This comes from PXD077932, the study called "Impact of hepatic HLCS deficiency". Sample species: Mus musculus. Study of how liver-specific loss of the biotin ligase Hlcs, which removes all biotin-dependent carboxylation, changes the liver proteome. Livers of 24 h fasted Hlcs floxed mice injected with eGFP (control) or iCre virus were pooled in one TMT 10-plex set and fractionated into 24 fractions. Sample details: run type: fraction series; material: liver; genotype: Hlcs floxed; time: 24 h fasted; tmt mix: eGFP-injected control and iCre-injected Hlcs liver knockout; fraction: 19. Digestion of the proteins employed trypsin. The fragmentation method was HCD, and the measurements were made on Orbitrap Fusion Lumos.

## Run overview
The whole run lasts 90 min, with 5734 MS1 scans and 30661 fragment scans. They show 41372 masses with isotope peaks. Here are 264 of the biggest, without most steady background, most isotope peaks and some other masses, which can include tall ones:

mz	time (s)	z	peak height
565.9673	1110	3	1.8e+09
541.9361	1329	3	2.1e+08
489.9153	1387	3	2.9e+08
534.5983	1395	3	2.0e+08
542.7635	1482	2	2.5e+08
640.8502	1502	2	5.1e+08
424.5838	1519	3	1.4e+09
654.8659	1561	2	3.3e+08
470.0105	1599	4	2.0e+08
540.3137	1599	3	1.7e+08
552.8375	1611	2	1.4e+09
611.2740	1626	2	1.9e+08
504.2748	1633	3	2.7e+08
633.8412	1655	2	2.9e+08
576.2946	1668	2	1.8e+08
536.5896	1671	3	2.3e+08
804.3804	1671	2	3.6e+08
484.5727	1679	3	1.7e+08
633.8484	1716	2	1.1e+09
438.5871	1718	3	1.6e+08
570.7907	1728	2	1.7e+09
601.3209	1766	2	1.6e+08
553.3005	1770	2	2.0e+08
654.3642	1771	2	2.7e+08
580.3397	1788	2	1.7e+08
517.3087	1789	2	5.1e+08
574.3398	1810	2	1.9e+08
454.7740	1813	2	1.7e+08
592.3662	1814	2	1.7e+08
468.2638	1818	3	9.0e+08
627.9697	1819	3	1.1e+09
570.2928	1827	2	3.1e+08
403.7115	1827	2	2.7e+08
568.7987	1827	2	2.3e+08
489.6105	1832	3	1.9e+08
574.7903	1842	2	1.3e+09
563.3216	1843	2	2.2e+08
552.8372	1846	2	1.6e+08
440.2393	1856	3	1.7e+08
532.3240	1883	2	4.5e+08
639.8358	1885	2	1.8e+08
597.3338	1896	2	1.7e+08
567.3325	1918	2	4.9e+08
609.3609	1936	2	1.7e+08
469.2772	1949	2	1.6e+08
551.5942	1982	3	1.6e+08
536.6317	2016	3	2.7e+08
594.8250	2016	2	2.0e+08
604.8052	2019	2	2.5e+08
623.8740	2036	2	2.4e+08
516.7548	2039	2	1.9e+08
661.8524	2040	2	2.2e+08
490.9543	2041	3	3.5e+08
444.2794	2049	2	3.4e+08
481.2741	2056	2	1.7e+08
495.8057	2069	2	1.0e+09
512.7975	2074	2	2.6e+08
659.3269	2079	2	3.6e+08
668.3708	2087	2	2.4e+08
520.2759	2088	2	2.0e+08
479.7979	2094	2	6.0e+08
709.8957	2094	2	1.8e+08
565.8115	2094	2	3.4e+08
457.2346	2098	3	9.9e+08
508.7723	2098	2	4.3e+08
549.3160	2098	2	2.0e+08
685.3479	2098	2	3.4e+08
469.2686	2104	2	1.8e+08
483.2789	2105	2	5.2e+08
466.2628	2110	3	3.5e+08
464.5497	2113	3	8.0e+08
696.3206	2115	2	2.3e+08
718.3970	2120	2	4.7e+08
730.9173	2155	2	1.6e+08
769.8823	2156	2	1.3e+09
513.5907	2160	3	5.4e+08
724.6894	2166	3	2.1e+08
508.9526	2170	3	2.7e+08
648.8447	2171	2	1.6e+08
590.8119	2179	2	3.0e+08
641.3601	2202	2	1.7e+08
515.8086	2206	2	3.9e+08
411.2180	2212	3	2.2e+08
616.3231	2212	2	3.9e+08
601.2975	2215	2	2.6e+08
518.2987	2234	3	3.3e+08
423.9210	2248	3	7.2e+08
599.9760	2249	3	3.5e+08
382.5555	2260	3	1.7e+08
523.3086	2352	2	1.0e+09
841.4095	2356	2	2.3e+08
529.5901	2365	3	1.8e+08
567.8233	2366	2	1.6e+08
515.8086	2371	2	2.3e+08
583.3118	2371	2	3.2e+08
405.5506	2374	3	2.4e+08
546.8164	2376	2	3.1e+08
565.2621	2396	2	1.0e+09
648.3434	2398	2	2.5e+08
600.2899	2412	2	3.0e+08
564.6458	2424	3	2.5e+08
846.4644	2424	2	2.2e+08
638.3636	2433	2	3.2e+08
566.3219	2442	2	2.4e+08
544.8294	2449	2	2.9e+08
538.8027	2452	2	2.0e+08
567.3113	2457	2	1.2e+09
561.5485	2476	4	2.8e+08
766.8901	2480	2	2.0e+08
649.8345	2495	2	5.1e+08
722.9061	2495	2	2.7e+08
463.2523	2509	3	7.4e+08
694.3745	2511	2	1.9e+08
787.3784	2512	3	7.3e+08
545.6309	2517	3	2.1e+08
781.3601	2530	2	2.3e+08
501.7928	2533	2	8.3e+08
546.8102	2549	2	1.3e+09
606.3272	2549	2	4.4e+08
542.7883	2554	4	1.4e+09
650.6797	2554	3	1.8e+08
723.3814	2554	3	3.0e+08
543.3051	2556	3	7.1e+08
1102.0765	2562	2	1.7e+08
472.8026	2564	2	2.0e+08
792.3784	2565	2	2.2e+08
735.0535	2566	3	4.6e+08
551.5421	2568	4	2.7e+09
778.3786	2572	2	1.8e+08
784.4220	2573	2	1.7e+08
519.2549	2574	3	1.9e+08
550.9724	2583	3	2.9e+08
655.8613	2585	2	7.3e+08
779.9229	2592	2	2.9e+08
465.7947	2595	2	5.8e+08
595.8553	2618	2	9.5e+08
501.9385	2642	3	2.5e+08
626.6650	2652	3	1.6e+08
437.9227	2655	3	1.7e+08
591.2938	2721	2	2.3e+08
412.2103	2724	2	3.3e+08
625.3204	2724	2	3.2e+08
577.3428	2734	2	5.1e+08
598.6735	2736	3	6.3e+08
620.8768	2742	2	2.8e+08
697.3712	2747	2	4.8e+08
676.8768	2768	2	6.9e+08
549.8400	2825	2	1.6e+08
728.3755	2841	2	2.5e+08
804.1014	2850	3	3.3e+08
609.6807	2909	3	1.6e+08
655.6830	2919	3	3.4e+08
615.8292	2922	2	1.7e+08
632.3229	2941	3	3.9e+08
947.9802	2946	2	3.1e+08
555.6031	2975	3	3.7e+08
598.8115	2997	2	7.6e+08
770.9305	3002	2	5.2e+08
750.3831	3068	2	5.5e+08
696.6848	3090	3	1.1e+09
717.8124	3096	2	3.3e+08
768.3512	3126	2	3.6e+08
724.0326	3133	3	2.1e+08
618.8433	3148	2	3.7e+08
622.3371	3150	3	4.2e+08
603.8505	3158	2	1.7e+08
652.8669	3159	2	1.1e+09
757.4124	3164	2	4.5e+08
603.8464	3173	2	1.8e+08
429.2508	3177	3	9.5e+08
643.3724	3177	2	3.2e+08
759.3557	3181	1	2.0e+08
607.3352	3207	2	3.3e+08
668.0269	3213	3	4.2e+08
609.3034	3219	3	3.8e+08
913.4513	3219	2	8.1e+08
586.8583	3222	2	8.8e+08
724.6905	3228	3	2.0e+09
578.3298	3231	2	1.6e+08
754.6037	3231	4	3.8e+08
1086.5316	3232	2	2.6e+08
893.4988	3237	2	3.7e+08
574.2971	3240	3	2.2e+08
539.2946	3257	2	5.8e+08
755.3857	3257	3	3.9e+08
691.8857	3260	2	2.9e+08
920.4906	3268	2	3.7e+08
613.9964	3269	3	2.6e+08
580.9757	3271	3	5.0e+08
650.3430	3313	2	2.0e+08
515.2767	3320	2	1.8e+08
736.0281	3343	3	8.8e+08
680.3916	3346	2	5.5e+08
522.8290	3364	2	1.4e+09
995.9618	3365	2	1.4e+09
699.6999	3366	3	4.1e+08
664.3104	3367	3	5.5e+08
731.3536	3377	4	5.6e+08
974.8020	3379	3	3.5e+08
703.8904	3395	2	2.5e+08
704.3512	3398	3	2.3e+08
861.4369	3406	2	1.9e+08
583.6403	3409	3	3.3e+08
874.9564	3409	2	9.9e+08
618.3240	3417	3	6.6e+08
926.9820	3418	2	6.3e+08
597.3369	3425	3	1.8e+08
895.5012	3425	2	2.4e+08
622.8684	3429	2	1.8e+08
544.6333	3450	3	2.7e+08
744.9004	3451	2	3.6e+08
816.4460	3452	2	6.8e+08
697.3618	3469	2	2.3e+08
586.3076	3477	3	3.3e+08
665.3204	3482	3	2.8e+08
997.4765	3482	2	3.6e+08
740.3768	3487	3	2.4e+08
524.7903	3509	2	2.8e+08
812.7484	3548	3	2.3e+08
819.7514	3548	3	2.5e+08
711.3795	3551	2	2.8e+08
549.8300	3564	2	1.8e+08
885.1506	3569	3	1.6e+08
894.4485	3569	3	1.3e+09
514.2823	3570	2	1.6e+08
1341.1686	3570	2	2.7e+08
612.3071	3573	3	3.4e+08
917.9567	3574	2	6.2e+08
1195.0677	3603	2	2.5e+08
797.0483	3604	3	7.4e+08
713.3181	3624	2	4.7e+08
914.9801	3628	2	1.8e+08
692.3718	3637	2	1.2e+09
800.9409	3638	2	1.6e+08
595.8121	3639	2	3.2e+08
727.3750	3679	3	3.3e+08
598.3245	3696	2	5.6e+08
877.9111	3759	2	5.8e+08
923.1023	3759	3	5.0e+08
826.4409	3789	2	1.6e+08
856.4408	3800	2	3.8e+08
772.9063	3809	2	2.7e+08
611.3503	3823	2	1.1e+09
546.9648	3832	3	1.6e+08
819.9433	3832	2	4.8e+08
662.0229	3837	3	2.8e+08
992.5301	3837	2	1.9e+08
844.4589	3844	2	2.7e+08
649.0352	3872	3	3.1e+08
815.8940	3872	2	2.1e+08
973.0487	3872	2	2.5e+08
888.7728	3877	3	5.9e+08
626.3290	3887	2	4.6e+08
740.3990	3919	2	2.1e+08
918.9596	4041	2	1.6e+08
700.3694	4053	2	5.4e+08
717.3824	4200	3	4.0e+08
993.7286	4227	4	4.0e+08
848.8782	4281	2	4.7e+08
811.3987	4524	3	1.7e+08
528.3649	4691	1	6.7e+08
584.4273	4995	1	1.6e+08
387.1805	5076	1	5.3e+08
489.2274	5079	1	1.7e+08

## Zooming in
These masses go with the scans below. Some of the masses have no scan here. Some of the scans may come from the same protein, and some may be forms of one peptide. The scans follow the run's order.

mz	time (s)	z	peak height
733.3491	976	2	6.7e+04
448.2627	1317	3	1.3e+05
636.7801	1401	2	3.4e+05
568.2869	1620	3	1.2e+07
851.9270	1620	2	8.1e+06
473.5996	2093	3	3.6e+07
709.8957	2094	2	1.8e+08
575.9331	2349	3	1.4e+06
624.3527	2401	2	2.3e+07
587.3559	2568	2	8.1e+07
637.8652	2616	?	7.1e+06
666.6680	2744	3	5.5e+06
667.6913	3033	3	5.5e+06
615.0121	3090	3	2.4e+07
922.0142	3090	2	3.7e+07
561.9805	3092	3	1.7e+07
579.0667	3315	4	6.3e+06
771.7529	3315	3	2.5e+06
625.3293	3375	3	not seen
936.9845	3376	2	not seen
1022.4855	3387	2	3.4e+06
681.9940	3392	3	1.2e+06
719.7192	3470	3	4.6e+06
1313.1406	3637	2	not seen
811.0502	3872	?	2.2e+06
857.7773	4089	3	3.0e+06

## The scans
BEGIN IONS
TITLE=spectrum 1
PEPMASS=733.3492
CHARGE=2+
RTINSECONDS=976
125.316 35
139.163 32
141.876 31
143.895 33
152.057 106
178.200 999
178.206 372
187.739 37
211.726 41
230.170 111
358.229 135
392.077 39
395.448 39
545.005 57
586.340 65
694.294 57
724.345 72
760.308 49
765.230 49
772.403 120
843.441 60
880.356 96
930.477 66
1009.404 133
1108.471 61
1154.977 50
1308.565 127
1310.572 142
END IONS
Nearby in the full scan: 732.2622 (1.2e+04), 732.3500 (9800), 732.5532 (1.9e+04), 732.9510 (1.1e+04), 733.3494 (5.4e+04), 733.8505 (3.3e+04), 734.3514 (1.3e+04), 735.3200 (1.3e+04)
Assignments: [(694.294, "y6"), (880.356, "y8 +GE"), (1009.404, "y9 +E"), (1108.471, "y10 +V"), (358.229, "b1 +[TMT6plex]-Q"), (586.340, "b3 +VE"), (772.403, "b5 +GE"), (843.441, "b6 +A"), (930.477, "b7 +S"), (724.345, "precursor-H2O²⁺"), (230.170, "intact tag")]
Sequences that fit: {"[TMT6plex]-QVEGEASC[Carbamidomethyl]NSR": 0.99}
Protein: Activator of 90 kDa heat shock protein ATPase homolog 2 (Ahsa2, Q8N9S3)

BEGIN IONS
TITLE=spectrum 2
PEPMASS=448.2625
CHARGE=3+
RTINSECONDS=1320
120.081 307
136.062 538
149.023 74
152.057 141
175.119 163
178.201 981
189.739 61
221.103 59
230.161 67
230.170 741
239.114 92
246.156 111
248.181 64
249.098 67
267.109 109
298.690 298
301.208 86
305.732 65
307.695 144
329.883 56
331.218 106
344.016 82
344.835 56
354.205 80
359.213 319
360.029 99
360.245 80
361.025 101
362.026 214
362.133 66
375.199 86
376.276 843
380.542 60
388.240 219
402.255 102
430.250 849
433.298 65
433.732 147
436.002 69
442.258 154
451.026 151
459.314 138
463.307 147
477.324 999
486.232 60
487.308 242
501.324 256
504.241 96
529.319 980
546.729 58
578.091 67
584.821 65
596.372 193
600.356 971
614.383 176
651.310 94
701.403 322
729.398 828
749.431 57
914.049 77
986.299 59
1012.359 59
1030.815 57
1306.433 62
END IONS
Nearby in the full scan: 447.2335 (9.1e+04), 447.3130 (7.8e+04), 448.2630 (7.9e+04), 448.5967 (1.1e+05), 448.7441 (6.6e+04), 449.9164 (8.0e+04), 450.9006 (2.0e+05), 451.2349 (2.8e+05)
Assignments: [(376.276, "y1 +K[TMT6plex]"), (477.324, "y2 +T"), (614.383, "y3 +H"), (307.695, "y3²⁺"), (359.213, "b1 +[TMT6plex]-E"), (430.250, "b2 +A"), (529.319, "b3 +V"), (600.356, "b4 +A"), (729.398, "b5 +E"), (433.732, "b6²⁺ +H"), (459.314, "y2-H2O"), (230.161, "y2-H2O²⁺"), (596.372, "y3-H2O"), (298.690, "y3-H2O²⁺"), (331.218, "a1"), (402.255, "a2"), (501.324, "a3"), (701.403, "a5"), (442.258, "precursor-H2O³⁺"), (221.103, "int. HT-H2O"), (239.114, "int. HT"), (249.098, "int. EH-H2O"), (267.109, "int. EH"), (230.170, "intact tag")]
Sequences that fit: {"[TMT6plex]-EAVAEHTK[TMT6plex]": 0.99}
Protein: Prolyl endopeptidase-like (Prepl, Q8C167)

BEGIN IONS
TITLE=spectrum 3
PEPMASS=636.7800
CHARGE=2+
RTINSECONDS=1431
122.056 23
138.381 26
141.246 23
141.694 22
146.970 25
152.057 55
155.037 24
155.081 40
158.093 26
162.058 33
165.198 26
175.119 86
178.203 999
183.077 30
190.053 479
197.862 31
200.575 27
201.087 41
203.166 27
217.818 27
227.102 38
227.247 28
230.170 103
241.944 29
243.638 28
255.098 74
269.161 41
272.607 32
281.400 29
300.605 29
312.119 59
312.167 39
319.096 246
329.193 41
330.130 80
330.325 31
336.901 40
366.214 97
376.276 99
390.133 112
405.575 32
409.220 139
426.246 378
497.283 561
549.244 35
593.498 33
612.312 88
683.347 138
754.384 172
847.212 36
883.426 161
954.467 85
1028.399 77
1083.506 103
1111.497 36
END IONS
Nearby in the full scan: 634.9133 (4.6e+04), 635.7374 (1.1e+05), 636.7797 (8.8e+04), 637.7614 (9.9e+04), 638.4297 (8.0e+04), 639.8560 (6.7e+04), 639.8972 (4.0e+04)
Assignments: [(175.119, "y1 +R"), (329.193, "y3 +PG"), (426.246, "y4 +P"), (497.283, "y5 +A"), (612.312, "y6 +D"), (683.347, "y7 +A"), (754.384, "y8 +A"), (883.426, "y9 +E"), (954.467, "y10 +A"), (1083.506, "y11 +E"), (190.053, "b1 +[Acetyl]-M[Oxidation]"), (319.096, "b2 +E"), (390.133, "b3 +A"), (158.093, "y1-NH3"), (312.167, "y3-NH3"), (409.220, "y4-NH3"), (255.098, "b2-CH4SO"), (162.058, "a1"), (155.081, "int. PG"), (183.077, "int. EA-H2O"), (201.087, "int. EA"), (312.119, "int. EAE-H2O"), (330.130, "int. EAE")]
Sequences that fit: {"[Acetyl]-M[Oxidation]EAEAADAPPGR": 0.99}
Protein: WD repeat domain phosphoinositide-interacting protein 1 (Wipi1, Q8R3E3)

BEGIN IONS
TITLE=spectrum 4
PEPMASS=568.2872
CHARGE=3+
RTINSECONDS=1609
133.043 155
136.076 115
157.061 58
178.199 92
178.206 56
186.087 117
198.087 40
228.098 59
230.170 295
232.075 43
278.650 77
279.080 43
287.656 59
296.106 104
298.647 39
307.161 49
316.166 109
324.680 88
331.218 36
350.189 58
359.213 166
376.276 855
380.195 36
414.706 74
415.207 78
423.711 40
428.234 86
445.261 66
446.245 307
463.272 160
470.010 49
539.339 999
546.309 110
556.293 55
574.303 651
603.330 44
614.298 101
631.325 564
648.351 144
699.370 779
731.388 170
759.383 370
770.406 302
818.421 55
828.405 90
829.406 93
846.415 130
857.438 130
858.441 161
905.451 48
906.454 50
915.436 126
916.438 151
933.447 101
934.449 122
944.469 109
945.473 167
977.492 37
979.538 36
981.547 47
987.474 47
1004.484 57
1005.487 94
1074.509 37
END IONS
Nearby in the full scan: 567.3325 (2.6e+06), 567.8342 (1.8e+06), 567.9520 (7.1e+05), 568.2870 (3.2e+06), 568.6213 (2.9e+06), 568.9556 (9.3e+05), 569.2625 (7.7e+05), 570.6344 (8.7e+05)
Assignments: [(376.276, "y1 +K[TMT6plex]"), (539.339, "y2 +Y"), (699.370, "y3 +C[Carbamidomethyl]"), (350.189, "y3²⁺"), (770.406, "y4 +A"), (857.438, "y5 +S"), (944.469, "y6 +S"), (359.213, "b1 +[TMT6plex]-E"), (446.245, "b2 +S"), (574.303, "b3 +Q"), (631.325, "b4 +G"), (759.383, "b5 +Q"), (846.415, "b6 +S"), (933.447, "b7 +S"), (1004.484, "b8 +A"), (428.234, "b2-H2O"), (556.293, "b3-H2O"), (614.298, "b4-NH3"), (828.405, "b6-H2O"), (915.436, "b7-H2O"), (331.218, "a1"), (546.309, "a3"), (603.330, "a4"), (731.388, "a5"), (818.421, "a6"), (905.451, "a7"), (186.087, "int. QG"), (232.075, "int. AC[Carbamidomethyl]"), (133.043, "imm C(cam)"), (136.076, "imm Y"), (230.170, "intact tag"), (829.406, "b6-H2O isotope"), (906.454, "a7 isotope")]
Sequences that fit: {"[TMT6plex]-ESQGQSSAC[Carbamidomethyl]YK[TMT6plex]": 0.99}
Protein: Selenoprotein P (Selenop, P70274)

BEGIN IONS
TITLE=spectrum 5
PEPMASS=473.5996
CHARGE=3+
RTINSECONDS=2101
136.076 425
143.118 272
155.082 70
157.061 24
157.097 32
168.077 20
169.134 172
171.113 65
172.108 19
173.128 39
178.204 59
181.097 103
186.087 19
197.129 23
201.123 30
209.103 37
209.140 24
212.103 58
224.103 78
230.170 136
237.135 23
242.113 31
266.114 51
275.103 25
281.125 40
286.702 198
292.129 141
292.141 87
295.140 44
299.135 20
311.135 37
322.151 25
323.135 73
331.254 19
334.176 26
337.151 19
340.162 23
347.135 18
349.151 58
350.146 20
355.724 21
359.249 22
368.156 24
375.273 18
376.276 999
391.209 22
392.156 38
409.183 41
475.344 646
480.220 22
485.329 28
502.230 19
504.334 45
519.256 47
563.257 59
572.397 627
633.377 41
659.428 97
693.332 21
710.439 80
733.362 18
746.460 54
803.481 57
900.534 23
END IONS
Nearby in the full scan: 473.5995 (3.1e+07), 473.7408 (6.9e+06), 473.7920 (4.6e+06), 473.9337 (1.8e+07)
Assignments: [(376.276, "y1 +K[TMT6plex]"), (475.344, "y2 +V"), (572.397, "y3 +P"), (286.702, "y3²⁺"), (659.428, "y4 +S"), (746.460, "y5 +S"), (803.481, "y6 +G"), (900.534, "y7 +P"), (171.113, "b2 +AV"), (334.176, "b3 +Y"), (519.256, "b5 +QG"), (359.249, "y1-NH3"), (502.230, "b5-NH3"), (143.118, "a2"), (155.082, "int. GP"), (169.134, "int. PV-CO"), (186.087, "int. QG"), (197.129, "int. PV"), (212.103, "int. GPG"), (224.103, "int. PGS-H2O"), (242.113, "int. PGS"), (292.129, "int. YQ"), (299.135, "int. GPGS"), (340.162, "int. QGPG"), (349.151, "int. YQG"), (136.076, "imm Y"), (230.170, "intact tag")]
Sequences that fit: {"AVYQGPGSSPVK[TMT6plex]": 0.99}
Protein: Catechol O-methyltransferase (Comt, O88587)

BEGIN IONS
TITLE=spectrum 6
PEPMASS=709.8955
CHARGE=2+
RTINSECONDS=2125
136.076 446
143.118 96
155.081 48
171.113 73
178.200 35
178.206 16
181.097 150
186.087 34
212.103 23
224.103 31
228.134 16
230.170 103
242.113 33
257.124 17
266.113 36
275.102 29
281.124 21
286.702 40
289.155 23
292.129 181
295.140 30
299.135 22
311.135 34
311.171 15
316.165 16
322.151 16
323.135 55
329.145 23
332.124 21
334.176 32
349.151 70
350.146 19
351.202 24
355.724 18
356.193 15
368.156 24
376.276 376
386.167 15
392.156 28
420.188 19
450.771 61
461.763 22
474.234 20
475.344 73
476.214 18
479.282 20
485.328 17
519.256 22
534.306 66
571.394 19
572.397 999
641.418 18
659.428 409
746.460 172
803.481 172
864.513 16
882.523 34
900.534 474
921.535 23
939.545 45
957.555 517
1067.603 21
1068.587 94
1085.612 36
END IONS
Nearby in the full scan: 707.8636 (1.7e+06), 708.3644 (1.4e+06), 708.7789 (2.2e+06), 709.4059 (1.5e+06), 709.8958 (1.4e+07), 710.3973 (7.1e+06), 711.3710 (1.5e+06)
Same neutral mass as scan 5, in a different charge state and at about the same time. Shared peaks include that scan's b5, y1, y2, y3, y4, y5, y6 and y7.
Assignments: [(376.276, "y1 +K[TMT6plex]"), (475.344, "y2 +V"), (572.397, "y3 +P"), (659.428, "y4 +S"), (746.460, "y5 +S"), (803.481, "y6 +G"), (900.534, "y7 +P"), (450.771, "y7²⁺"), (957.555, "y8 +G"), (479.282, "y8²⁺"), (1085.612, "y9 +Q"), (171.113, "b2 +AV"), (334.176, "b3 +Y"), (519.256, "b5 +QG"), (641.418, "y4-H2O"), (882.523, "y7-H2O"), (939.545, "y8-H2O"), (1067.603, "y9-H2O"), (1068.587, "y9-NH3"), (534.306, "y9-H2O²⁺"), (316.165, "b3-H2O"), (143.118, "a2"), (155.081, "int. GP"), (186.087, "int. QG"), (212.103, "int. GPG"), (224.103, "int. PGS-H2O"), (242.113, "int. PGS"), (292.129, "int. YQ"), (299.135, "int. GPGS"), (329.145, "int. PGSS"), (349.151, "int. YQG"), (136.076, "imm Y"), (230.170, "intact tag")]
Sequences that fit: {"AVYQGPGSSPVK[TMT6plex]": 0.99}
Protein: Catechol O-methyltransferase (Comt, O88587)

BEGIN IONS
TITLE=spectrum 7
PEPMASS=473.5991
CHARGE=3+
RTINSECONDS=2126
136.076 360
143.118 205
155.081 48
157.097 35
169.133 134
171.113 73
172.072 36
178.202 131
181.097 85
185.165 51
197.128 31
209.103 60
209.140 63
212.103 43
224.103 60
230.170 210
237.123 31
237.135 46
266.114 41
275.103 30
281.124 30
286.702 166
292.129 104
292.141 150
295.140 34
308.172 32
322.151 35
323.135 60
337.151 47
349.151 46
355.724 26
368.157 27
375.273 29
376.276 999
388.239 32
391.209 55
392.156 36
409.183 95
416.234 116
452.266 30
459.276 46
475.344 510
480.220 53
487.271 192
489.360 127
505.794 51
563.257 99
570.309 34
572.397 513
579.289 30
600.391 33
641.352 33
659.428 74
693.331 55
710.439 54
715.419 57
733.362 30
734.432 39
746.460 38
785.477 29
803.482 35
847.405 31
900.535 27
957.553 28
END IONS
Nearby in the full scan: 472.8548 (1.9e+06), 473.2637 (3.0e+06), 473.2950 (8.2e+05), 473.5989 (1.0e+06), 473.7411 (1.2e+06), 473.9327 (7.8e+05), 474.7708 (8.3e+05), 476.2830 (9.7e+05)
Same neutral mass as scan 6, in a different charge state and at about the same time. The peaks in common include that scan's y1, y2, y3, y4, y5, y6, y7 and y8.
Assignments: [(376.276, "y1 +K[TMT6plex]"), (475.344, "y2 +V"), (572.397, "y3 +P"), (286.702, "y3²⁺"), (659.428, "y4 +S"), (746.460, "y5 +S"), (803.482, "y6 +G"), (900.535, "y7 +P"), (957.553, "y8 +G"), (171.113, "b2 +AV"), (785.477, "y6-H2O"), (143.118, "a2"), (155.081, "int. GP"), (169.133, "int. PV-CO"), (197.128, "int. PV"), (212.103, "int. GPG"), (292.129, "int. YQ"), (349.151, "int. YQG"), (136.076, "imm Y"), (230.170, "intact tag")]
Sequences that fit: {"AVYQGPGSSPVK[TMT6plex]": 0.99}
Protein: Catechol O-methyltransferase (Comt, O88587)

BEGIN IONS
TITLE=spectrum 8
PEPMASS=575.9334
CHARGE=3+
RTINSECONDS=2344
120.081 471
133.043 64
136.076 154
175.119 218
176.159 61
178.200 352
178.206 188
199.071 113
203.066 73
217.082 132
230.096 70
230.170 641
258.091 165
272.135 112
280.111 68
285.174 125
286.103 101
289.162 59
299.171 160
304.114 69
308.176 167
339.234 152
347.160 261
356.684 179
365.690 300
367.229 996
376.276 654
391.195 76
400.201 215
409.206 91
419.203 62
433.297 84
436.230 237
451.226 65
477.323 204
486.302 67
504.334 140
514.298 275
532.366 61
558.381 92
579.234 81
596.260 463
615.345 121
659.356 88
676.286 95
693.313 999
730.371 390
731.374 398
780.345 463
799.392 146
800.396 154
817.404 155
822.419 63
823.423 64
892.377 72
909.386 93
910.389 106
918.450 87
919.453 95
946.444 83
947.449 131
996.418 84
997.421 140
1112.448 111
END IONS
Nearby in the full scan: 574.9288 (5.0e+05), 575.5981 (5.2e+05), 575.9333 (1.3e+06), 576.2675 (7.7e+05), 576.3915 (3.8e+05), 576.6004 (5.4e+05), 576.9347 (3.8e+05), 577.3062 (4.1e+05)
Assignments: [(175.119, "y1 +R"), (289.162, "y2 +N"), (436.230, "y3 +F"), (596.260, "y4 +C[Carbamidomethyl]"), (693.313, "y5 +P"), (347.160, "y5²⁺"), (780.345, "y6 +S"), (909.386, "y7 +E"), (996.418, "y8 +S"), (367.229, "b1 +[TMT6plex]-H"), (514.298, "b2 +F"), (615.345, "b3 +T"), (308.176, "b3²⁺"), (730.371, "b4 +D"), (365.690, "b4²⁺"), (817.404, "b5 +S"), (409.206, "b5²⁺"), (946.444, "b6 +E"), (272.135, "y2-NH3"), (419.203, "y3-NH3"), (579.234, "y4-NH3"), (676.286, "y5-NH3"), (299.171, "b3-H2O²⁺"), (356.684, "b4-H2O²⁺"), (799.392, "b5-H2O"), (400.201, "b5-H2O²⁺"), (339.234, "a1"), (486.302, "a2"), (918.450, "a6"), (199.071, "int. TD-H2O"), (203.066, "int. DS"), (217.082, "int. TD"), (230.096, "int. PC[Carbamidomethyl]-CO"), (258.091, "int. PC[Carbamidomethyl]"), (286.103, "int. TDS-H2O"), (304.114, "int. TDS"), (120.081, "imm F"), (133.043, "imm C(cam)"), (230.170, "intact tag"), (910.389, "y7 isotope"), (919.453, "a6 isotope")]
Sequences that fit: {"[TMT6plex]-HFTDSESPC[Carbamidomethyl]FNR": 0.99}
Protein: E3 ubiquitin-protein ligase RNF14 (Rnf14, Q9JI90)

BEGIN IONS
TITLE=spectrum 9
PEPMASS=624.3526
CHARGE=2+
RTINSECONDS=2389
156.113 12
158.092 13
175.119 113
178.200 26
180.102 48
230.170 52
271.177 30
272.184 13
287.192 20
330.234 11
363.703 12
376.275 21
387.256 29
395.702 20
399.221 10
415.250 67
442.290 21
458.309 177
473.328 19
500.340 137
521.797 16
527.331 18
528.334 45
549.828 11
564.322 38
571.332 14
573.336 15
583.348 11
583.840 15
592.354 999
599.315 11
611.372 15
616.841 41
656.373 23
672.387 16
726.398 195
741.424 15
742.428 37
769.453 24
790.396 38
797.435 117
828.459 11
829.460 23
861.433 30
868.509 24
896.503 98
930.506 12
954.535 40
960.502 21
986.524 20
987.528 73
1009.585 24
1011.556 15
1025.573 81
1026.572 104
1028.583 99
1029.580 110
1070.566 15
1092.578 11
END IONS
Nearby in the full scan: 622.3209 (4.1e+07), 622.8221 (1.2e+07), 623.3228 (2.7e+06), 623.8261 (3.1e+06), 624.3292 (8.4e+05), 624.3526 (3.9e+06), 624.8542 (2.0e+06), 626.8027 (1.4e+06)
Assignments: [(175.119, "y1 +R"), (458.309, "y4 +AVI"), (573.336, "y5 +D"), (287.192, "b1 +[TMT6plex]-G"), (415.250, "b2 +Q"), (528.334, "b3 +I"), (790.396, "b5 +M[Oxidation]D"), (861.433, "b6 +A"), (960.502, "b7 +V"), (158.092, "y1-NH3"), (271.177, "y2-NH3"), (656.373, "y6-CH4SO"), (769.453, "y7-CH4SO"), (611.372, "b4-CH4SO"), (726.398, "b5-CH4SO"), (797.435, "b6-CH4SO"), (896.503, "b7-CH4SO"), (1009.585, "b8-CH4SO"), (387.256, "a2"), (500.340, "a3"), (592.354, "precursor-CH4SO²⁺"), (399.221, "int. DAVI"), (230.170, "intact tag")]
Sequences that fit: {"[TMT6plex]-GQIM[Oxidation]DAVIR": 0.99}
Protein: Catechol O-methyltransferase (Comt, O88587)

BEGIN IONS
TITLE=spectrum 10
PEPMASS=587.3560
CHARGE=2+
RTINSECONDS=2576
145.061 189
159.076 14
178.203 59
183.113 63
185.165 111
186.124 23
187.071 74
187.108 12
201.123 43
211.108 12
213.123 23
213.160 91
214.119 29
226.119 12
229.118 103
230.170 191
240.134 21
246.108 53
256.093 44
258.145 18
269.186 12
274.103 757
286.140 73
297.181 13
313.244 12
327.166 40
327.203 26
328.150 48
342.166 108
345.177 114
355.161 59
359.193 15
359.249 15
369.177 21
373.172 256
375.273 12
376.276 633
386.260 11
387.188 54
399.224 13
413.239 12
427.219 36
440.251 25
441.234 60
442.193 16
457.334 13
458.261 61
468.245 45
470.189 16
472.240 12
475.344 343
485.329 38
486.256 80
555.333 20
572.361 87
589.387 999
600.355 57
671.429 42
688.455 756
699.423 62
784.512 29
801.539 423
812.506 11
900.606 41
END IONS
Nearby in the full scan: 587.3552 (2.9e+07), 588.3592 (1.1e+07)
Assignments: [(376.276, "y1 +K[TMT6plex]"), (475.344, "y2 +V"), (589.387, "y3 +N"), (688.455, "y4 +V"), (801.539, "y5 +L"), (900.606, "y6 +V"), (145.061, "b2 +SG"), (274.103, "b3 +E"), (373.172, "b4 +V"), (486.256, "b5 +L"), (359.249, "y1-NH3"), (457.334, "y2-H2O"), (572.361, "y3-NH3"), (671.429, "y4-NH3"), (784.512, "y5-NH3"), (256.093, "b3-H2O"), (355.161, "b4-H2O"), (468.245, "b5-H2O"), (246.108, "a3"), (345.177, "a4"), (458.261, "a5"), (159.076, "int. GE-CO"), (185.165, "int. VL-CO"), (186.124, "int. VN-CO"), (187.071, "int. GE"), (201.123, "int. EV-CO"), (211.108, "int. EV-H2O"), (213.160, "int. VL"), (214.119, "int. VN"), (229.118, "int. EV"), (286.140, "int. GEV"), (327.203, "int. LVN"), (399.224, "int. GEVL"), (230.170, "intact tag")]
Sequences that fit: {"SGEVLVNVK[TMT6plex]": 0.99}
Protein: Eukaryotic translation initiation factor 3 subunit I (Eif3i, Q9QZD9)

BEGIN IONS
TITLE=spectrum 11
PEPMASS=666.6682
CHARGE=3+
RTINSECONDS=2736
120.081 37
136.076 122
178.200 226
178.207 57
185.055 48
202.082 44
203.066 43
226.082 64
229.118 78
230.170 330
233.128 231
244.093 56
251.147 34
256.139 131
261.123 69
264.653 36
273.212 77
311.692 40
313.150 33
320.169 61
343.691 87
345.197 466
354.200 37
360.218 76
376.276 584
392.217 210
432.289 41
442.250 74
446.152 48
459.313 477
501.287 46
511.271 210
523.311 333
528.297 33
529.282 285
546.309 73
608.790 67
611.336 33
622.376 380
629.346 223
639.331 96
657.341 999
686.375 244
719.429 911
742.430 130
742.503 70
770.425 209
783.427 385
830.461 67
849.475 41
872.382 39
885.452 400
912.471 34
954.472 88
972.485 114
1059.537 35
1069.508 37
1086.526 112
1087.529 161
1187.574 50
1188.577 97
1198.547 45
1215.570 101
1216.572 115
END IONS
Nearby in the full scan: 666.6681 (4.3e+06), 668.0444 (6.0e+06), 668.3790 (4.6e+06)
Assignments: [(376.276, "y1 +K[TMT6plex]"), (523.311, "y2 +M[Oxidation]"), (686.375, "y3 +Y"), (343.691, "y3²⁺"), (783.427, "y4 +P"), (392.217, "y4²⁺"), (912.471, "y5 +E"), (345.197, "b1 +[TMT6plex]-D"), (442.250, "b2 +P"), (529.282, "b3 +S"), (657.341, "b4 +Q"), (770.425, "b5 +I"), (885.452, "b6 +D"), (972.485, "b7 +S"), (1086.526, "b8 +N"), (1215.570, "b9 +E"), (459.313, "y2-CH4SO"), (622.376, "y3-CH4SO"), (311.692, "y3-CH4SO²⁺"), (719.429, "y4-CH4SO"), (360.218, "y4-CH4SO²⁺"), (511.271, "b3-H2O"), (639.331, "b4-H2O"), (954.472, "b7-H2O"), (1069.508, "b8-NH3"), (1198.547, "b9-NH3"), (501.287, "a3"), (629.346, "a4"), (742.430, "a5"), (1187.574, "a9"), (185.055, "int. DS-H2O"), (202.082, "int. SN"), (203.066, "int. DS"), (226.082, "int. NE-H2O"), (229.118, "int. ID"), (233.128, "int. PY-CO"), (244.093, "int. NE"), (261.123, "int. PY"), (313.150, "int. PSQ"), (446.152, "int. DSNE"), (136.076, "imm Y"), (230.170, "intact tag"), (1216.572, "b9 isotope")]
Sequences that fit: {"[TMT6plex]-DPSQIDSNEPYM[Oxidation]K[TMT6plex]": 0.99}
Protein: Eukaryotic translation initiation factor 3 subunit I (Eif3i, Q9QZD9)

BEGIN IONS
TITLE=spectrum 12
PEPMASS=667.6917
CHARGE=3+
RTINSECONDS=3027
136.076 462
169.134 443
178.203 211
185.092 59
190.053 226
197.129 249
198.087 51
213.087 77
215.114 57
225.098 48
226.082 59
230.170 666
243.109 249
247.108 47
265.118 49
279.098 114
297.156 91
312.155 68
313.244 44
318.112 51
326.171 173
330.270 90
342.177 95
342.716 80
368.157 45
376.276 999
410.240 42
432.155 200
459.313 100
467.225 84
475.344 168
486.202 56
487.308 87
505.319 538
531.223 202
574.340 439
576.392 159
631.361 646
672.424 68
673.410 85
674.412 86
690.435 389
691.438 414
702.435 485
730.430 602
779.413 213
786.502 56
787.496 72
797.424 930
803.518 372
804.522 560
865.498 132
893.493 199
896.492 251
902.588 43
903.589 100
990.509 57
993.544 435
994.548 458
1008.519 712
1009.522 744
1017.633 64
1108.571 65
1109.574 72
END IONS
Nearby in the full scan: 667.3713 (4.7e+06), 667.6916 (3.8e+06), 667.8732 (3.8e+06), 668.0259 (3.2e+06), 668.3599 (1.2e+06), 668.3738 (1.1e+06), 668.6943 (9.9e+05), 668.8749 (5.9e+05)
Assignments: [(376.276, "y1 +K[TMT6plex]"), (505.319, "y2 +E"), (797.424, "y4 +EY"), (896.492, "y5 +V"), (993.544, "y6 +P"), (1108.571, "y7 +D"), (459.313, "b2 +K[TMT6plex]T"), (574.340, "b3 +D"), (631.361, "b4 +G"), (730.430, "b5 +V"), (893.493, "b6 +Y"), (1008.519, "b7 +D"), (487.308, "y2-H2O"), (779.413, "y4-H2O"), (990.509, "b7-H2O"), (330.270, "a1"), (702.435, "a5"), (865.498, "a6"), (169.134, "int. PV-CO"), (185.092, "int. DP-CO"), (197.129, "int. PV"), (213.087, "int. DP"), (279.098, "int. YD"), (312.155, "int. DPV"), (326.171, "int. PVE"), (136.076, "imm Y"), (230.170, "intact tag"), (994.548, "y6 isotope"), (1009.522, "b7 isotope"), (1109.574, "y7 isotope")]
Sequences that fit: {"K[TMT6plex]TDGVYDPVEYEK[TMT6plex]": 0.95}
Protein: Alpha-aminoadipic semialdehyde synthase, mitochondrial (Aass, Q99K67)

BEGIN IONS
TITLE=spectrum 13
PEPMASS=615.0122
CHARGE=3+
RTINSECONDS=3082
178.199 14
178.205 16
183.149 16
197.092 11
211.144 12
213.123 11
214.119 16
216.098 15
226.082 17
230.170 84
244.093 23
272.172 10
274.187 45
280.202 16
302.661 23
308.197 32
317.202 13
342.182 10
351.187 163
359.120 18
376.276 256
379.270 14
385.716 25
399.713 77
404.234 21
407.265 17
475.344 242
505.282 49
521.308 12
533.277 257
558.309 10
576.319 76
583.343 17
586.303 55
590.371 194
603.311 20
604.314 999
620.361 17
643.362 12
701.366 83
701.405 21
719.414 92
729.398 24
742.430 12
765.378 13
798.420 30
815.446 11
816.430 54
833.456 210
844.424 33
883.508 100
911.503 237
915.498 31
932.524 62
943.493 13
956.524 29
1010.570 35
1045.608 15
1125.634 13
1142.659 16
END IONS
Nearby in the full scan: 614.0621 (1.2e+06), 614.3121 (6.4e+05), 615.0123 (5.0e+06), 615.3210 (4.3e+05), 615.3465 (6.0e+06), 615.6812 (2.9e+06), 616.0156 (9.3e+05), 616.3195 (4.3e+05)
Assignments: [(376.276, "y1 +K[TMT6plex]"), (475.344, "y2 +V"), (590.371, "y3 +D"), (719.414, "y4 +E"), (833.456, "y5 +N"), (932.524, "y6 +V"), (1045.608, "y7 +L"), (1142.659, "y8 +P"), (620.361, "y9²⁺ +P"), (317.202, "b1 +[TMT6plex]-S"), (404.234, "b2 +S"), (533.277, "b3 +E"), (604.314, "b4 +A"), (701.366, "b5 +P"), (798.420, "b6 +P"), (911.503, "b7 +L"), (1010.570, "b8 +V"), (701.405, "y4-H2O"), (815.446, "y5-H2O"), (816.430, "y5-NH3"), (915.498, "y6-NH3"), (1125.634, "y8-NH3"), (586.303, "b4-H2O"), (505.282, "a3"), (576.319, "a4"), (883.508, "a7"), (183.149, "int. PL-CO"), (211.144, "int. PL"), (214.119, "int. VN"), (216.098, "int. NE-CO"), (226.082, "int. NE-H2O"), (244.093, "int. NE"), (308.197, "int. PPL"), (359.120, "int. NED"), (407.265, "int. PPLV"), (521.308, "int. PPLVN"), (230.170, "intact tag")]
Sequences that fit: {"[TMT6plex]-SSEAPPLVNEDVK[TMT6plex]": 0.99}
Protein: Dolichyl-diphosphooligosaccharide--protein glycosyltransferase subunit 1 (Rpn1, Q91YQ5)

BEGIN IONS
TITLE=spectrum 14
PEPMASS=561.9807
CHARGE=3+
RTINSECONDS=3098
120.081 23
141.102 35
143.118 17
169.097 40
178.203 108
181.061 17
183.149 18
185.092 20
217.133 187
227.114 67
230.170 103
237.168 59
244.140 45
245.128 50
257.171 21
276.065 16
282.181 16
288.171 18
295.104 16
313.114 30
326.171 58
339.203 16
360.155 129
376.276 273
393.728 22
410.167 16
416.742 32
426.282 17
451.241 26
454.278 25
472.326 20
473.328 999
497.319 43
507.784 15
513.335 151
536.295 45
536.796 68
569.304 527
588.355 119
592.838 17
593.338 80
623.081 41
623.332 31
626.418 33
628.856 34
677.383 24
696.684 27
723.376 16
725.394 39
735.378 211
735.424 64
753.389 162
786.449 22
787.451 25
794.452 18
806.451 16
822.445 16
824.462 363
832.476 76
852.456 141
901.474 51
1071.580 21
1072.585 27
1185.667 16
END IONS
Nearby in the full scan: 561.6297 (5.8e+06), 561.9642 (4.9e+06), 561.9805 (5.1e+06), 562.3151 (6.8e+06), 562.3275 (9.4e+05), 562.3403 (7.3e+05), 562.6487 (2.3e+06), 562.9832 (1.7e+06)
Assignments: [(376.276, "y1 +K[TMT6plex]"), (473.328, "y2 +P"), (237.168, "y2²⁺"), (588.355, "y3 +D"), (735.424, "y4 +F"), (832.476, "y5 +P"), (416.742, "y5²⁺"), (244.140, "b2 +SR"), (454.278, "b4 +PI"), (569.304, "b5 +D"), (753.389, "b7 +PS"), (852.456, "b8 +V"), (227.114, "b2-NH3"), (735.378, "b7-H2O"), (426.282, "a4"), (725.394, "a7"), (824.462, "a8"), (185.092, "int. PS"), (217.133, "int. PF-CO"), (245.128, "int. PF"), (326.171, "int. PID"), (360.155, "int. PFD"), (120.081, "imm F"), (230.170, "intact tag")]
Sequences that fit: {"SRPIDPSVPFDPK[TMT6plex]": 0.99}
Protein: NADPH:adrenodoxin oxidoreductase, mitochondrial (Fdxr, Q61578)

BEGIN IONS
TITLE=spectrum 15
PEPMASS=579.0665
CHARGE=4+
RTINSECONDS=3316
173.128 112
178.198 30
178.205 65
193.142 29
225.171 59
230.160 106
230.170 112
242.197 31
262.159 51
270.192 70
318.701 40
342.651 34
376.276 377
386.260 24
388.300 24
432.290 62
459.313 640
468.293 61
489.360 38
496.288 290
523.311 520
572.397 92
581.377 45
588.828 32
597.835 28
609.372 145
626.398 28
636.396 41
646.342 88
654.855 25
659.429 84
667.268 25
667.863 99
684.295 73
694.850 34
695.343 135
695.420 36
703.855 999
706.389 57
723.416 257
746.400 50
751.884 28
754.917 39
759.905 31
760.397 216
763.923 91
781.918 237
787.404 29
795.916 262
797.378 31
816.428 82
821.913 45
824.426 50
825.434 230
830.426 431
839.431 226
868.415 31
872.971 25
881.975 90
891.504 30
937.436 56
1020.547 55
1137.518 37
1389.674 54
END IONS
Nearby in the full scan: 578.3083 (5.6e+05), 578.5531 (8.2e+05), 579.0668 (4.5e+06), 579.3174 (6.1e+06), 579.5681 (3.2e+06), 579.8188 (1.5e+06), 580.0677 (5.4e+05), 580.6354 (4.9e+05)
Assignments: [(376.276, "y1 +K[TMT6plex]"), (523.311, "y2 +M[Oxidation]"), (262.159, "y2²⁺"), (636.396, "y3 +I"), (318.701, "y3²⁺"), (270.192, "b2 +RL"), (496.288, "b4 +PE"), (609.372, "b5 +L"), (723.416, "b6 +N"), (891.504, "b8 +PA"), (1020.547, "b9 +E"), (588.828, "b10²⁺ +R"), (646.342, "b11²⁺ +D"), (703.855, "b12²⁺ +D"), (760.397, "b13²⁺ +L"), (795.916, "b14²⁺ +A"), (839.431, "b15²⁺ +S"), (459.313, "y2-CH4SO"), (230.160, "y2-CH4SO²⁺"), (572.397, "y3-CH4SO"), (659.429, "y4-CH4SO"), (706.389, "b6-NH3"), (1389.674, "b12-NH3"), (694.850, "b12-H2O²⁺"), (695.343, "b12-NH3²⁺"), (751.884, "b13-NH3²⁺"), (787.404, "b14-NH3²⁺"), (830.426, "b15-H2O²⁺"), (242.197, "a2"), (468.293, "a4"), (581.377, "a5"), (695.420, "a6"), (684.295, "int. PAERDD"), (230.170, "intact tag")]
Sequences that fit: {"RLPELNPAERDDLASIM[Oxidation]K[TMT6plex]": 0.99}
Protein: Galactose-1-phosphate uridylyltransferase (Galt, Q03249)

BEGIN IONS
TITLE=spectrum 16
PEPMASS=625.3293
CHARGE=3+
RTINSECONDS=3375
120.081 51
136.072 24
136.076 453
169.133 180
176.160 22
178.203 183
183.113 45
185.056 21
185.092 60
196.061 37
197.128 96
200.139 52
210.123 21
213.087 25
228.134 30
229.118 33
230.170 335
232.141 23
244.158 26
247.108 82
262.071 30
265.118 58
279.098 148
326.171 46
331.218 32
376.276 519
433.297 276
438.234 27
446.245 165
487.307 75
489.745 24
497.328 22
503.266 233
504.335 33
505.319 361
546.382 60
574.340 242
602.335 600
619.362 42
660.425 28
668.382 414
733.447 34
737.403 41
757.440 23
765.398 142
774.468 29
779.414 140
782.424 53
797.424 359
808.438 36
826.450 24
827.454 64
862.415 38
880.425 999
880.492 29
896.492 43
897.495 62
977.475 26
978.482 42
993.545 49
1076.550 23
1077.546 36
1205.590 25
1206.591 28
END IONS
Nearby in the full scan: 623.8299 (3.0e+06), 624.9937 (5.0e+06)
Assignments: [(376.276, "y1 +K[TMT6plex]"), (505.319, "y2 +E"), (668.382, "y3 +Y"), (797.424, "y4 +E"), (896.492, "y5 +V"), (993.545, "y6 +P"), (331.218, "b1 +[TMT6plex]-T"), (446.245, "b2 +D"), (503.266, "b3 +G"), (602.335, "b4 +V"), (765.398, "b5 +Y"), (880.425, "b6 +D"), (977.475, "b7 +P"), (1076.550, "b8 +V"), (1205.590, "b9 +E"), (487.307, "y2-H2O"), (244.158, "y2-H2O²⁺"), (779.414, "y4-H2O"), (862.415, "b6-H2O"), (574.340, "a4"), (737.403, "a5"), (169.133, "int. PV-CO"), (185.092, "int. DP-CO"), (197.128, "int. PV"), (213.087, "int. DP"), (229.118, "int. VE"), (279.098, "int. YD"), (326.171, "int. PVE"), (136.076, "imm Y"), (230.170, "intact tag"), (897.495, "y5 isotope"), (978.482, "b7 isotope"), (1077.546, "b8 isotope"), (1206.591, "b9 isotope")]
Sequences that fit: {"[TMT6plex]-TDGVYDPVEYEK[TMT6plex] at M+1": 0.99}
Protein: Alpha-aminoadipic semialdehyde synthase, mitochondrial (Aass, Q99K67)

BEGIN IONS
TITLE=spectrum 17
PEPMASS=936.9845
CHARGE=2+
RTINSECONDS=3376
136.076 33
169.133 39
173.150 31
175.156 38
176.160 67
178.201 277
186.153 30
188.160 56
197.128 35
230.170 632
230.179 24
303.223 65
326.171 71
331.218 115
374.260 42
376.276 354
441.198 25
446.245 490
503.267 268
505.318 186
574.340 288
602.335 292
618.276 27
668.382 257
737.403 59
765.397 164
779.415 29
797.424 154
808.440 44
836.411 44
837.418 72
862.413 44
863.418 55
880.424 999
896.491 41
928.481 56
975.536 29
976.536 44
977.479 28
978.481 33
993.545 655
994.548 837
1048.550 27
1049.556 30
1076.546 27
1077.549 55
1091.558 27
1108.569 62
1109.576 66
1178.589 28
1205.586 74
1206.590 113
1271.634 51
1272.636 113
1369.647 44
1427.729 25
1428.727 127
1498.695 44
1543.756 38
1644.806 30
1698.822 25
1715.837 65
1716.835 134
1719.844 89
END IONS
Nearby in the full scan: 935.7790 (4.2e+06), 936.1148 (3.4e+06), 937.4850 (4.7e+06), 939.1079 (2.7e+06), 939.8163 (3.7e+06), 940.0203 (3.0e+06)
Compared with scan 12, the neutral mass is about 128.10 Da lighter. The peaks in common include scan 12's y1, y2, y4, y5, y6 and y7. Moved by the same mass: that scan's b2 to 331.218 (b1 here), b3 to 446.245 (b2 here), b4 to 503.267 (b3 here), b5 to 602.335 (b4 here), b6 to 765.397 (b5 here).
Assignments: [(376.276, "y1 +K[TMT6plex]"), (505.318, "y2 +E"), (668.382, "y3 +Y"), (797.424, "y4 +E"), (896.491, "y5 +V"), (993.545, "y6 +P"), (1108.569, "y7 +D"), (1271.634, "y8 +Y"), (1427.729, "y10 +GV"), (331.218, "b1 +[TMT6plex]-T"), (446.245, "b2 +D"), (503.267, "b3 +G"), (602.335, "b4 +V"), (765.397, "b5 +Y"), (880.424, "b6 +D"), (977.479, "b7 +P"), (1076.546, "b8 +V"), (1205.586, "b9 +E"), (779.415, "y4-H2O"), (975.536, "y6-H2O"), (862.413, "b6-H2O"), (303.223, "a1"), (574.340, "a4"), (737.403, "a5"), (1048.550, "a8"), (169.133, "int. PV-CO"), (197.128, "int. PV"), (326.171, "int. PVE"), (441.198, "int. DPVE"), (618.276, "int. PVEYE"), (136.076, "imm Y"), (230.170, "intact tag"), (978.481, "b7 isotope"), (1049.556, "a8 isotope"), (1109.576, "y7 isotope")]
Sequences that fit: {"[TMT6plex]-TDGVYDPVEYEK[TMT6plex]": 0.99}
Protein: Alpha-aminoadipic semialdehyde synthase, mitochondrial (Aass, Q99K67)

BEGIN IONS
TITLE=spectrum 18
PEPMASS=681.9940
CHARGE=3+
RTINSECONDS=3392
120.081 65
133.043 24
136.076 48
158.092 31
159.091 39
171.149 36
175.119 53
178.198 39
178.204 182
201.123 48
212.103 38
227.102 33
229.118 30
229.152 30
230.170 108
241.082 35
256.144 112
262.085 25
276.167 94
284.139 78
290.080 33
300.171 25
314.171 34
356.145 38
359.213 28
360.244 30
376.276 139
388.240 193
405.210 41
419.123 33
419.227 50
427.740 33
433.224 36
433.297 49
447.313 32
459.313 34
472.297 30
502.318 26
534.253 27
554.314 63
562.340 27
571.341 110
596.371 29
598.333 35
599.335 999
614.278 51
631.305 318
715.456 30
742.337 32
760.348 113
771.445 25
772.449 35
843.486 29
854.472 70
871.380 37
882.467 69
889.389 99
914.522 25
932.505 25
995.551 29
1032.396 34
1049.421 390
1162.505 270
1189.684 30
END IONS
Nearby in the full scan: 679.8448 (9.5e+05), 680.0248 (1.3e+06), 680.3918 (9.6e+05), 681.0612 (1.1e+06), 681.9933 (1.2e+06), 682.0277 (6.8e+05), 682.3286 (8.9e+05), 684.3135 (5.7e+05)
Assignments: [(175.119, "y1 +R"), (276.167, "y2 +T"), (405.210, "y3 +E"), (534.253, "y4 +E"), (631.305, "y5 +P"), (760.348, "y6 +E"), (889.389, "y7 +E"), (1049.421, "y8 +C[Carbamidomethyl]"), (1162.505, "y9 +L"), (388.240, "b2 +[TMT6plex]-GT"), (599.335, "b4 +PN"), (882.467, "b6 +PW"), (995.551, "b7 +L"), (158.092, "y1-NH3"), (614.278, "y5-NH3"), (742.337, "y6-H2O"), (871.380, "y7-H2O"), (1032.396, "y8-NH3"), (360.244, "a2"), (571.341, "a4"), (854.472, "a6"), (212.103, "int. PN"), (227.102, "int. EP"), (256.144, "int. PW-CO"), (262.085, "int. C[Carbamidomethyl]E-CO"), (284.139, "int. PW"), (290.080, "int. C[Carbamidomethyl]E"), (300.171, "int. WL"), (356.145, "int. EEP"), (419.123, "int. C[Carbamidomethyl]EE"), (133.043, "imm C(cam)"), (159.091, "imm W"), (230.170, "intact tag")]
Sequences that fit: {"[TMT6plex]-GTPNPWLC[Carbamidomethyl]EEPEETR": 0.99}
Protein: Syntaxin-8 (Stx8, O88983)

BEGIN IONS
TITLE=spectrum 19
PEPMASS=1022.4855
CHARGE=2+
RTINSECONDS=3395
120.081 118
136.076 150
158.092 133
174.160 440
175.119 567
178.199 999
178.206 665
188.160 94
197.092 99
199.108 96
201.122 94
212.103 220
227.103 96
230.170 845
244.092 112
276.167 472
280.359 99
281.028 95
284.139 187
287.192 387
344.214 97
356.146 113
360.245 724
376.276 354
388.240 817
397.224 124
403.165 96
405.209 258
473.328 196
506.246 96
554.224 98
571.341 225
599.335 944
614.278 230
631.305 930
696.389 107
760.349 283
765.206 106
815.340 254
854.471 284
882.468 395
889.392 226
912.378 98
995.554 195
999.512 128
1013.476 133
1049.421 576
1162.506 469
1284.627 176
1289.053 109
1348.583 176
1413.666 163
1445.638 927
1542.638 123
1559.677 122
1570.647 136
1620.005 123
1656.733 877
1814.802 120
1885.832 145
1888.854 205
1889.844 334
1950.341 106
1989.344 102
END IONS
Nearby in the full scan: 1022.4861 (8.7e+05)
The same neutral mass as scan 18, in a different charge state and at about the same time. The peaks in common include that scan's y1, y2, y3, y5, y6, y7, y8 and y9.
Assignments: [(175.119, "y1 +R"), (276.167, "y2 +T"), (405.209, "y3 +E"), (631.305, "y5 +PE"), (760.349, "y6 +E"), (889.392, "y7 +E"), (1049.421, "y8 +C[Carbamidomethyl]"), (1162.506, "y9 +L"), (1348.583, "y10 +W"), (1445.638, "y11 +P"), (1559.677, "y12 +N"), (1656.733, "y13 +P"), (287.192, "b1 +[TMT6plex]-G"), (388.240, "b2 +T"), (599.335, "b4 +PN"), (696.389, "b5 +P"), (882.468, "b6 +W"), (995.554, "b7 +L"), (1284.627, "b9 +C[Carbamidomethyl]E"), (1413.666, "b10 +E"), (158.092, "y1-NH3"), (614.278, "y5-NH3"), (360.245, "a2"), (571.341, "a4"), (854.471, "a6"), (1013.476, "precursor-H2O²⁺"), (199.108, "int. TP"), (212.103, "int. PN"), (227.103, "int. EP"), (284.139, "int. PW"), (356.146, "int. EEP"), (397.224, "int. PWL"), (403.165, "int. LC[Carbamidomethyl]E"), (815.340, "int. PWLC[Carbamidomethyl]EE"), (230.170, "intact tag")]
Sequences that fit: {"[TMT6plex]-GTPNPWLC[Carbamidomethyl]EEPEETR": 0.99}
Protein: Syntaxin-8 (Stx8, O88983)

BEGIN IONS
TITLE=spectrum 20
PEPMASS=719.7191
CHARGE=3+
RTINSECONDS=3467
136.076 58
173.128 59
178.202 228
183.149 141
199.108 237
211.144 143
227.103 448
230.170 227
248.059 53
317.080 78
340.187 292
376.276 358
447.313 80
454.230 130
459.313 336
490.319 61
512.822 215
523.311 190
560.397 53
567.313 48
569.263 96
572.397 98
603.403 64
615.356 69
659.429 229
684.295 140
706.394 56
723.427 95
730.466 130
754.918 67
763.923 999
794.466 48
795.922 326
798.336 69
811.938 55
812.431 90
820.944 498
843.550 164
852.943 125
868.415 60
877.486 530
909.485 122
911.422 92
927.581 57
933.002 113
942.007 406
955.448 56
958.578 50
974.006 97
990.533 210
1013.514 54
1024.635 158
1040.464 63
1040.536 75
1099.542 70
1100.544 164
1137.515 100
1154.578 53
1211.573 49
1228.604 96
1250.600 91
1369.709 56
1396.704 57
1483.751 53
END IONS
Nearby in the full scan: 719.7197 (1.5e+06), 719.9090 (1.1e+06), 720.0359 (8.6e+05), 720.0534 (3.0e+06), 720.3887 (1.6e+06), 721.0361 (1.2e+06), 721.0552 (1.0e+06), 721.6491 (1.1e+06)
Against scan 15, the neutral mass is about 156.10 Da lighter. Recurring here: scan 15's y1 and y2. Shifted by that mass: that scan's b4 to 340.187 (b3 here), b6 to 567.313 (b5 here).
Assignments: [(376.276, "y1 +K[TMT6plex]"), (523.311, "y2 +M[Oxidation]"), (723.427, "y4 +SI"), (794.466, "y5 +A"), (795.922, "y12²⁺"), (852.943, "y13²⁺ +N"), (909.485, "y14²⁺ +L"), (974.006, "y15²⁺ +E"), (211.144, "b2 +LP"), (340.187, "b3 +E"), (567.313, "b5 +LN"), (1250.600, "b11"), (459.313, "y2-CH4SO"), (572.397, "y3-CH4SO"), (659.429, "y4-CH4SO"), (730.466, "y5-CH4SO"), (843.550, "y6-CH4SO"), (958.578, "y7-CH4SO"), (763.923, "y12-CH4SO²⁺"), (820.944, "y13-CH4SO²⁺"), (877.486, "y14-CH4SO²⁺"), (942.007, "y15-CH4SO²⁺"), (183.149, "a2"), (454.230, "int. PELN"), (684.295, "int. PAERDD"), (230.170, "intact tag")]
Sequences that fit: {"LPELNPAERDDLASIM[Oxidation]K[TMT6plex]": 0.99}
Protein: Galactose-1-phosphate uridylyltransferase (Galt, Q03249)

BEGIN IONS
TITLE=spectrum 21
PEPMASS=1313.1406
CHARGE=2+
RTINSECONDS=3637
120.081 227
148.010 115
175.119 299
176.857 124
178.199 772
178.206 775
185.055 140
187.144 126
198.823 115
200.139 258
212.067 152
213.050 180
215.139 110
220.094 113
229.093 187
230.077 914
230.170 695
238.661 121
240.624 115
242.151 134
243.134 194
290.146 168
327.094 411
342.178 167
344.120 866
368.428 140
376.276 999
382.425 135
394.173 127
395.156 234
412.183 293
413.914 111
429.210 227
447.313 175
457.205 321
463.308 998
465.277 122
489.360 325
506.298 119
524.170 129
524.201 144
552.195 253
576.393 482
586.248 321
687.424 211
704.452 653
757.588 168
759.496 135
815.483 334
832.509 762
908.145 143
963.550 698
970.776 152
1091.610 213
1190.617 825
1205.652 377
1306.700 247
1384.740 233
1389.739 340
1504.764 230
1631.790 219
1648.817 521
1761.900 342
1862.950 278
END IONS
Assignments: [(376.276, "y1 +K[TMT6plex]"), (463.308, "y2 +S"), (576.393, "y3 +L"), (704.452, "y4 +Q"), (832.509, "y5 +Q"), (963.550, "y6 +M"), (1091.610, "y7 +Q"), (1205.652, "y8 +N"), (1306.700, "y9 +T"), (230.077, "b2 +DN"), (344.120, "b3 +N"), (457.205, "b4 +I"), (586.248, "b5 +E"), (687.424, "y4-NH3"), (815.483, "y5-NH3"), (1389.739, "y10-CH4SO"), (1504.764, "y11-CH4SO"), (1648.817, "y13-CH4SO"), (1761.900, "y14-CH4SO"), (1862.950, "y15-CH4SO"), (212.067, "b2-H2O"), (213.050, "b2-NH3"), (327.094, "b3-NH3"), (429.210, "a4"), (187.144, "int. IT-CO"), (215.139, "int. IT"), (229.093, "int. NN"), (242.151, "int. QL"), (243.134, "int. IE"), (342.178, "int. NNI"), (230.170, "intact tag")]
Sequences that fit: {"DNNIEITLGSDM[Oxidation]TNQMQQLSK[TMT6plex]": 0.99}
Protein: Alpha-aminoadipic semialdehyde synthase, mitochondrial (Aass, Q99K67)

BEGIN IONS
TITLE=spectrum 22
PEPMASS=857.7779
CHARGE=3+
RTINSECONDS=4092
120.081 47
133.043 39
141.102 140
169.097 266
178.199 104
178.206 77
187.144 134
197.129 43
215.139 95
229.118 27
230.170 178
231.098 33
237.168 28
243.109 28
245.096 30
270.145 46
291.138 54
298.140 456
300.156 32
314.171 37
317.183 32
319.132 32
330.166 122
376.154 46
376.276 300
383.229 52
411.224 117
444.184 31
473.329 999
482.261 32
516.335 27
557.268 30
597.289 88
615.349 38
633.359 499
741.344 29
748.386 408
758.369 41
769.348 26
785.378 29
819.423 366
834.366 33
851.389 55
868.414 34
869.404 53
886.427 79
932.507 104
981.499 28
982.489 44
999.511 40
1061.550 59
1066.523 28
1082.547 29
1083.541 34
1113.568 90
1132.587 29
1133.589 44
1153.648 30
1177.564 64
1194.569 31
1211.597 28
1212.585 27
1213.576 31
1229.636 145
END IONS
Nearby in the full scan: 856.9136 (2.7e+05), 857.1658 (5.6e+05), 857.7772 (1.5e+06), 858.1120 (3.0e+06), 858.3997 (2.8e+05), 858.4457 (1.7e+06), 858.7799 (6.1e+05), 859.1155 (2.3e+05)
Assignments: [(376.276, "y1 +K[TMT6plex]"), (473.329, "y2 +P"), (237.168, "y2²⁺"), (633.359, "y3 +C[Carbamidomethyl]"), (317.183, "y3²⁺"), (748.386, "y4 +D"), (819.423, "y5 +A"), (932.507, "y6 +L"), (1061.550, "y7 +E"), (1132.587, "y8 +A"), (1229.636, "y9 +P"), (215.139, "b2 +TL"), (330.166, "b3 +D"), (758.369, "b7"), (886.427, "b8 +Q"), (999.511, "b9 +L"), (615.349, "y3-H2O"), (197.129, "b2-H2O"), (741.344, "b7-NH3"), (868.414, "b8-H2O"), (869.404, "b8-NH3"), (981.499, "b9-H2O"), (982.489, "b9-NH3"), (1082.547, "b10-H2O"), (1083.541, "b10-NH3"), (1211.597, "b11-H2O"), (1212.585, "b11-NH3"), (187.144, "a2"), (141.102, "int. PA-CO"), (169.097, "int. PA"), (229.118, "int. LD"), (231.098, "int. TE"), (243.109, "int. NQ"), (298.140, "int. PAE"), (300.156, "int. LAD"), (314.171, "int. AEL"), (411.224, "int. EIPA"), (444.184, "int. SNNQ"), (482.261, "int. PAELA"), (597.289, "int. PAELAD"), (133.043, "imm C(cam)"), (230.170, "intact tag")]
Sequences that fit: {"TLDLSNNQLTEIPAELADC[Carbamidomethyl]PK[TMT6plex]": 0.99}
Protein: Leucine-rich repeat-containing protein 47 (Lrrc47, Q505F5)

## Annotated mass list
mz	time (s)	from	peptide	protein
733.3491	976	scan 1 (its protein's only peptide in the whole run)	[TMT6plex]-QVEGEASC[Carbamidomethyl]NSR	Ahsa2 (rests on one peptide)
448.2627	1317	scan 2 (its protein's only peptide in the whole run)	[TMT6plex]-EAVAEHTK[TMT6plex]	Prepl (rests on one peptide)
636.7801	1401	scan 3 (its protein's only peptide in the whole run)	[Acetyl]-M[Oxidation]EAEAADAPPGR	Wipi1 (rests on one peptide)
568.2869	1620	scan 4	[TMT6plex]-ESQGQSSAC[Carbamidomethyl]YK[TMT6plex]	Selenop
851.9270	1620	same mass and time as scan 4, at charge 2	[TMT6plex]-ESQGQSSAC[Carbamidomethyl]YK[TMT6plex]	Selenop
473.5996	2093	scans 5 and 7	AVYQGPGSSPVK[TMT6plex]	Comt
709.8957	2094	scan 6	AVYQGPGSSPVK[TMT6plex]	Comt
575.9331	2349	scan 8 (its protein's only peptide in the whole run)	[TMT6plex]-HFTDSESPC[Carbamidomethyl]FNR	Rnf14 (rests on one peptide)
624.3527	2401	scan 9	[TMT6plex]-GQIM[Oxidation]DAVIR	Comt
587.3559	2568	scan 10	SGEVLVNVK[TMT6plex]	Eif3i
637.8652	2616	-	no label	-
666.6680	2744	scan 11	[TMT6plex]-DPSQIDSNEPYM[Oxidation]K[TMT6plex]	Eif3i
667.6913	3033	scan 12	K[TMT6plex]TDGVYDPVEYEK[TMT6plex]	Aass
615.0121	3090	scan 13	[TMT6plex]-SSEAPPLVNEDVK[TMT6plex]	Rpn1
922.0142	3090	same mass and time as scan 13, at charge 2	[TMT6plex]-SSEAPPLVNEDVK[TMT6plex]	Rpn1
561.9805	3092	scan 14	SRPIDPSVPFDPK[TMT6plex]	Fdxr
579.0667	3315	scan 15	RLPELNPAERDDLASIM[Oxidation]K[TMT6plex]	Galt
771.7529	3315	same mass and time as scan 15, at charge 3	RLPELNPAERDDLASIM[Oxidation]K[TMT6plex]	Galt
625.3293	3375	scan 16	[TMT6plex]-TDGVYDPVEYEK[TMT6plex] at M+1	Aass
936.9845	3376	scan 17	[TMT6plex]-TDGVYDPVEYEK[TMT6plex]	Aass
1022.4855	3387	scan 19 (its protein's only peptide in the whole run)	[TMT6plex]-GTPNPWLC[Carbamidomethyl]EEPEETR	Stx8 (rests on one peptide)
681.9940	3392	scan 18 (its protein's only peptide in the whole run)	[TMT6plex]-GTPNPWLC[Carbamidomethyl]EEPEETR	Stx8 (rests on one peptide)
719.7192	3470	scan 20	LPELNPAERDDLASIM[Oxidation]K[TMT6plex]	Galt
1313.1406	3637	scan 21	DNNIEITLGSDM[Oxidation]TNQMQQLSK[TMT6plex]	Aass
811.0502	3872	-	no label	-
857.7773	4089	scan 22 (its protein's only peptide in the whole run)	TLDLSNNQLTEIPAELADC[Carbamidomethyl]PK[TMT6plex]	Lrrc47 (rests on one peptide)

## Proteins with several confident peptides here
- Scans 5, 6, 7 and 9: 2 peptides of Catechol O-methyltransferase (Comt, O88587). These scans cover residues 90-98 and 253-264 of its 265 residues.
- Scans 10 and 11: 2 peptides of Eukaryotic translation initiation factor 3 subunit I (Eif3i, Q9QZD9). These scans cover residues 129-141 and 177-185 of its 325 residues.
- Scans 12, 16, 17 and 21: 3 peptides of Alpha-aminoadipic semialdehyde synthase, mitochondrial (Aass, Q99K67). These scans cover residues 274-286 and 502-522 of its 926 residues.
- Scans 15 and 20: 2 peptides of Galactose-1-phosphate uridylyltransferase (Galt, Q03249). These scans cover residues 263-280 of its 379 residues.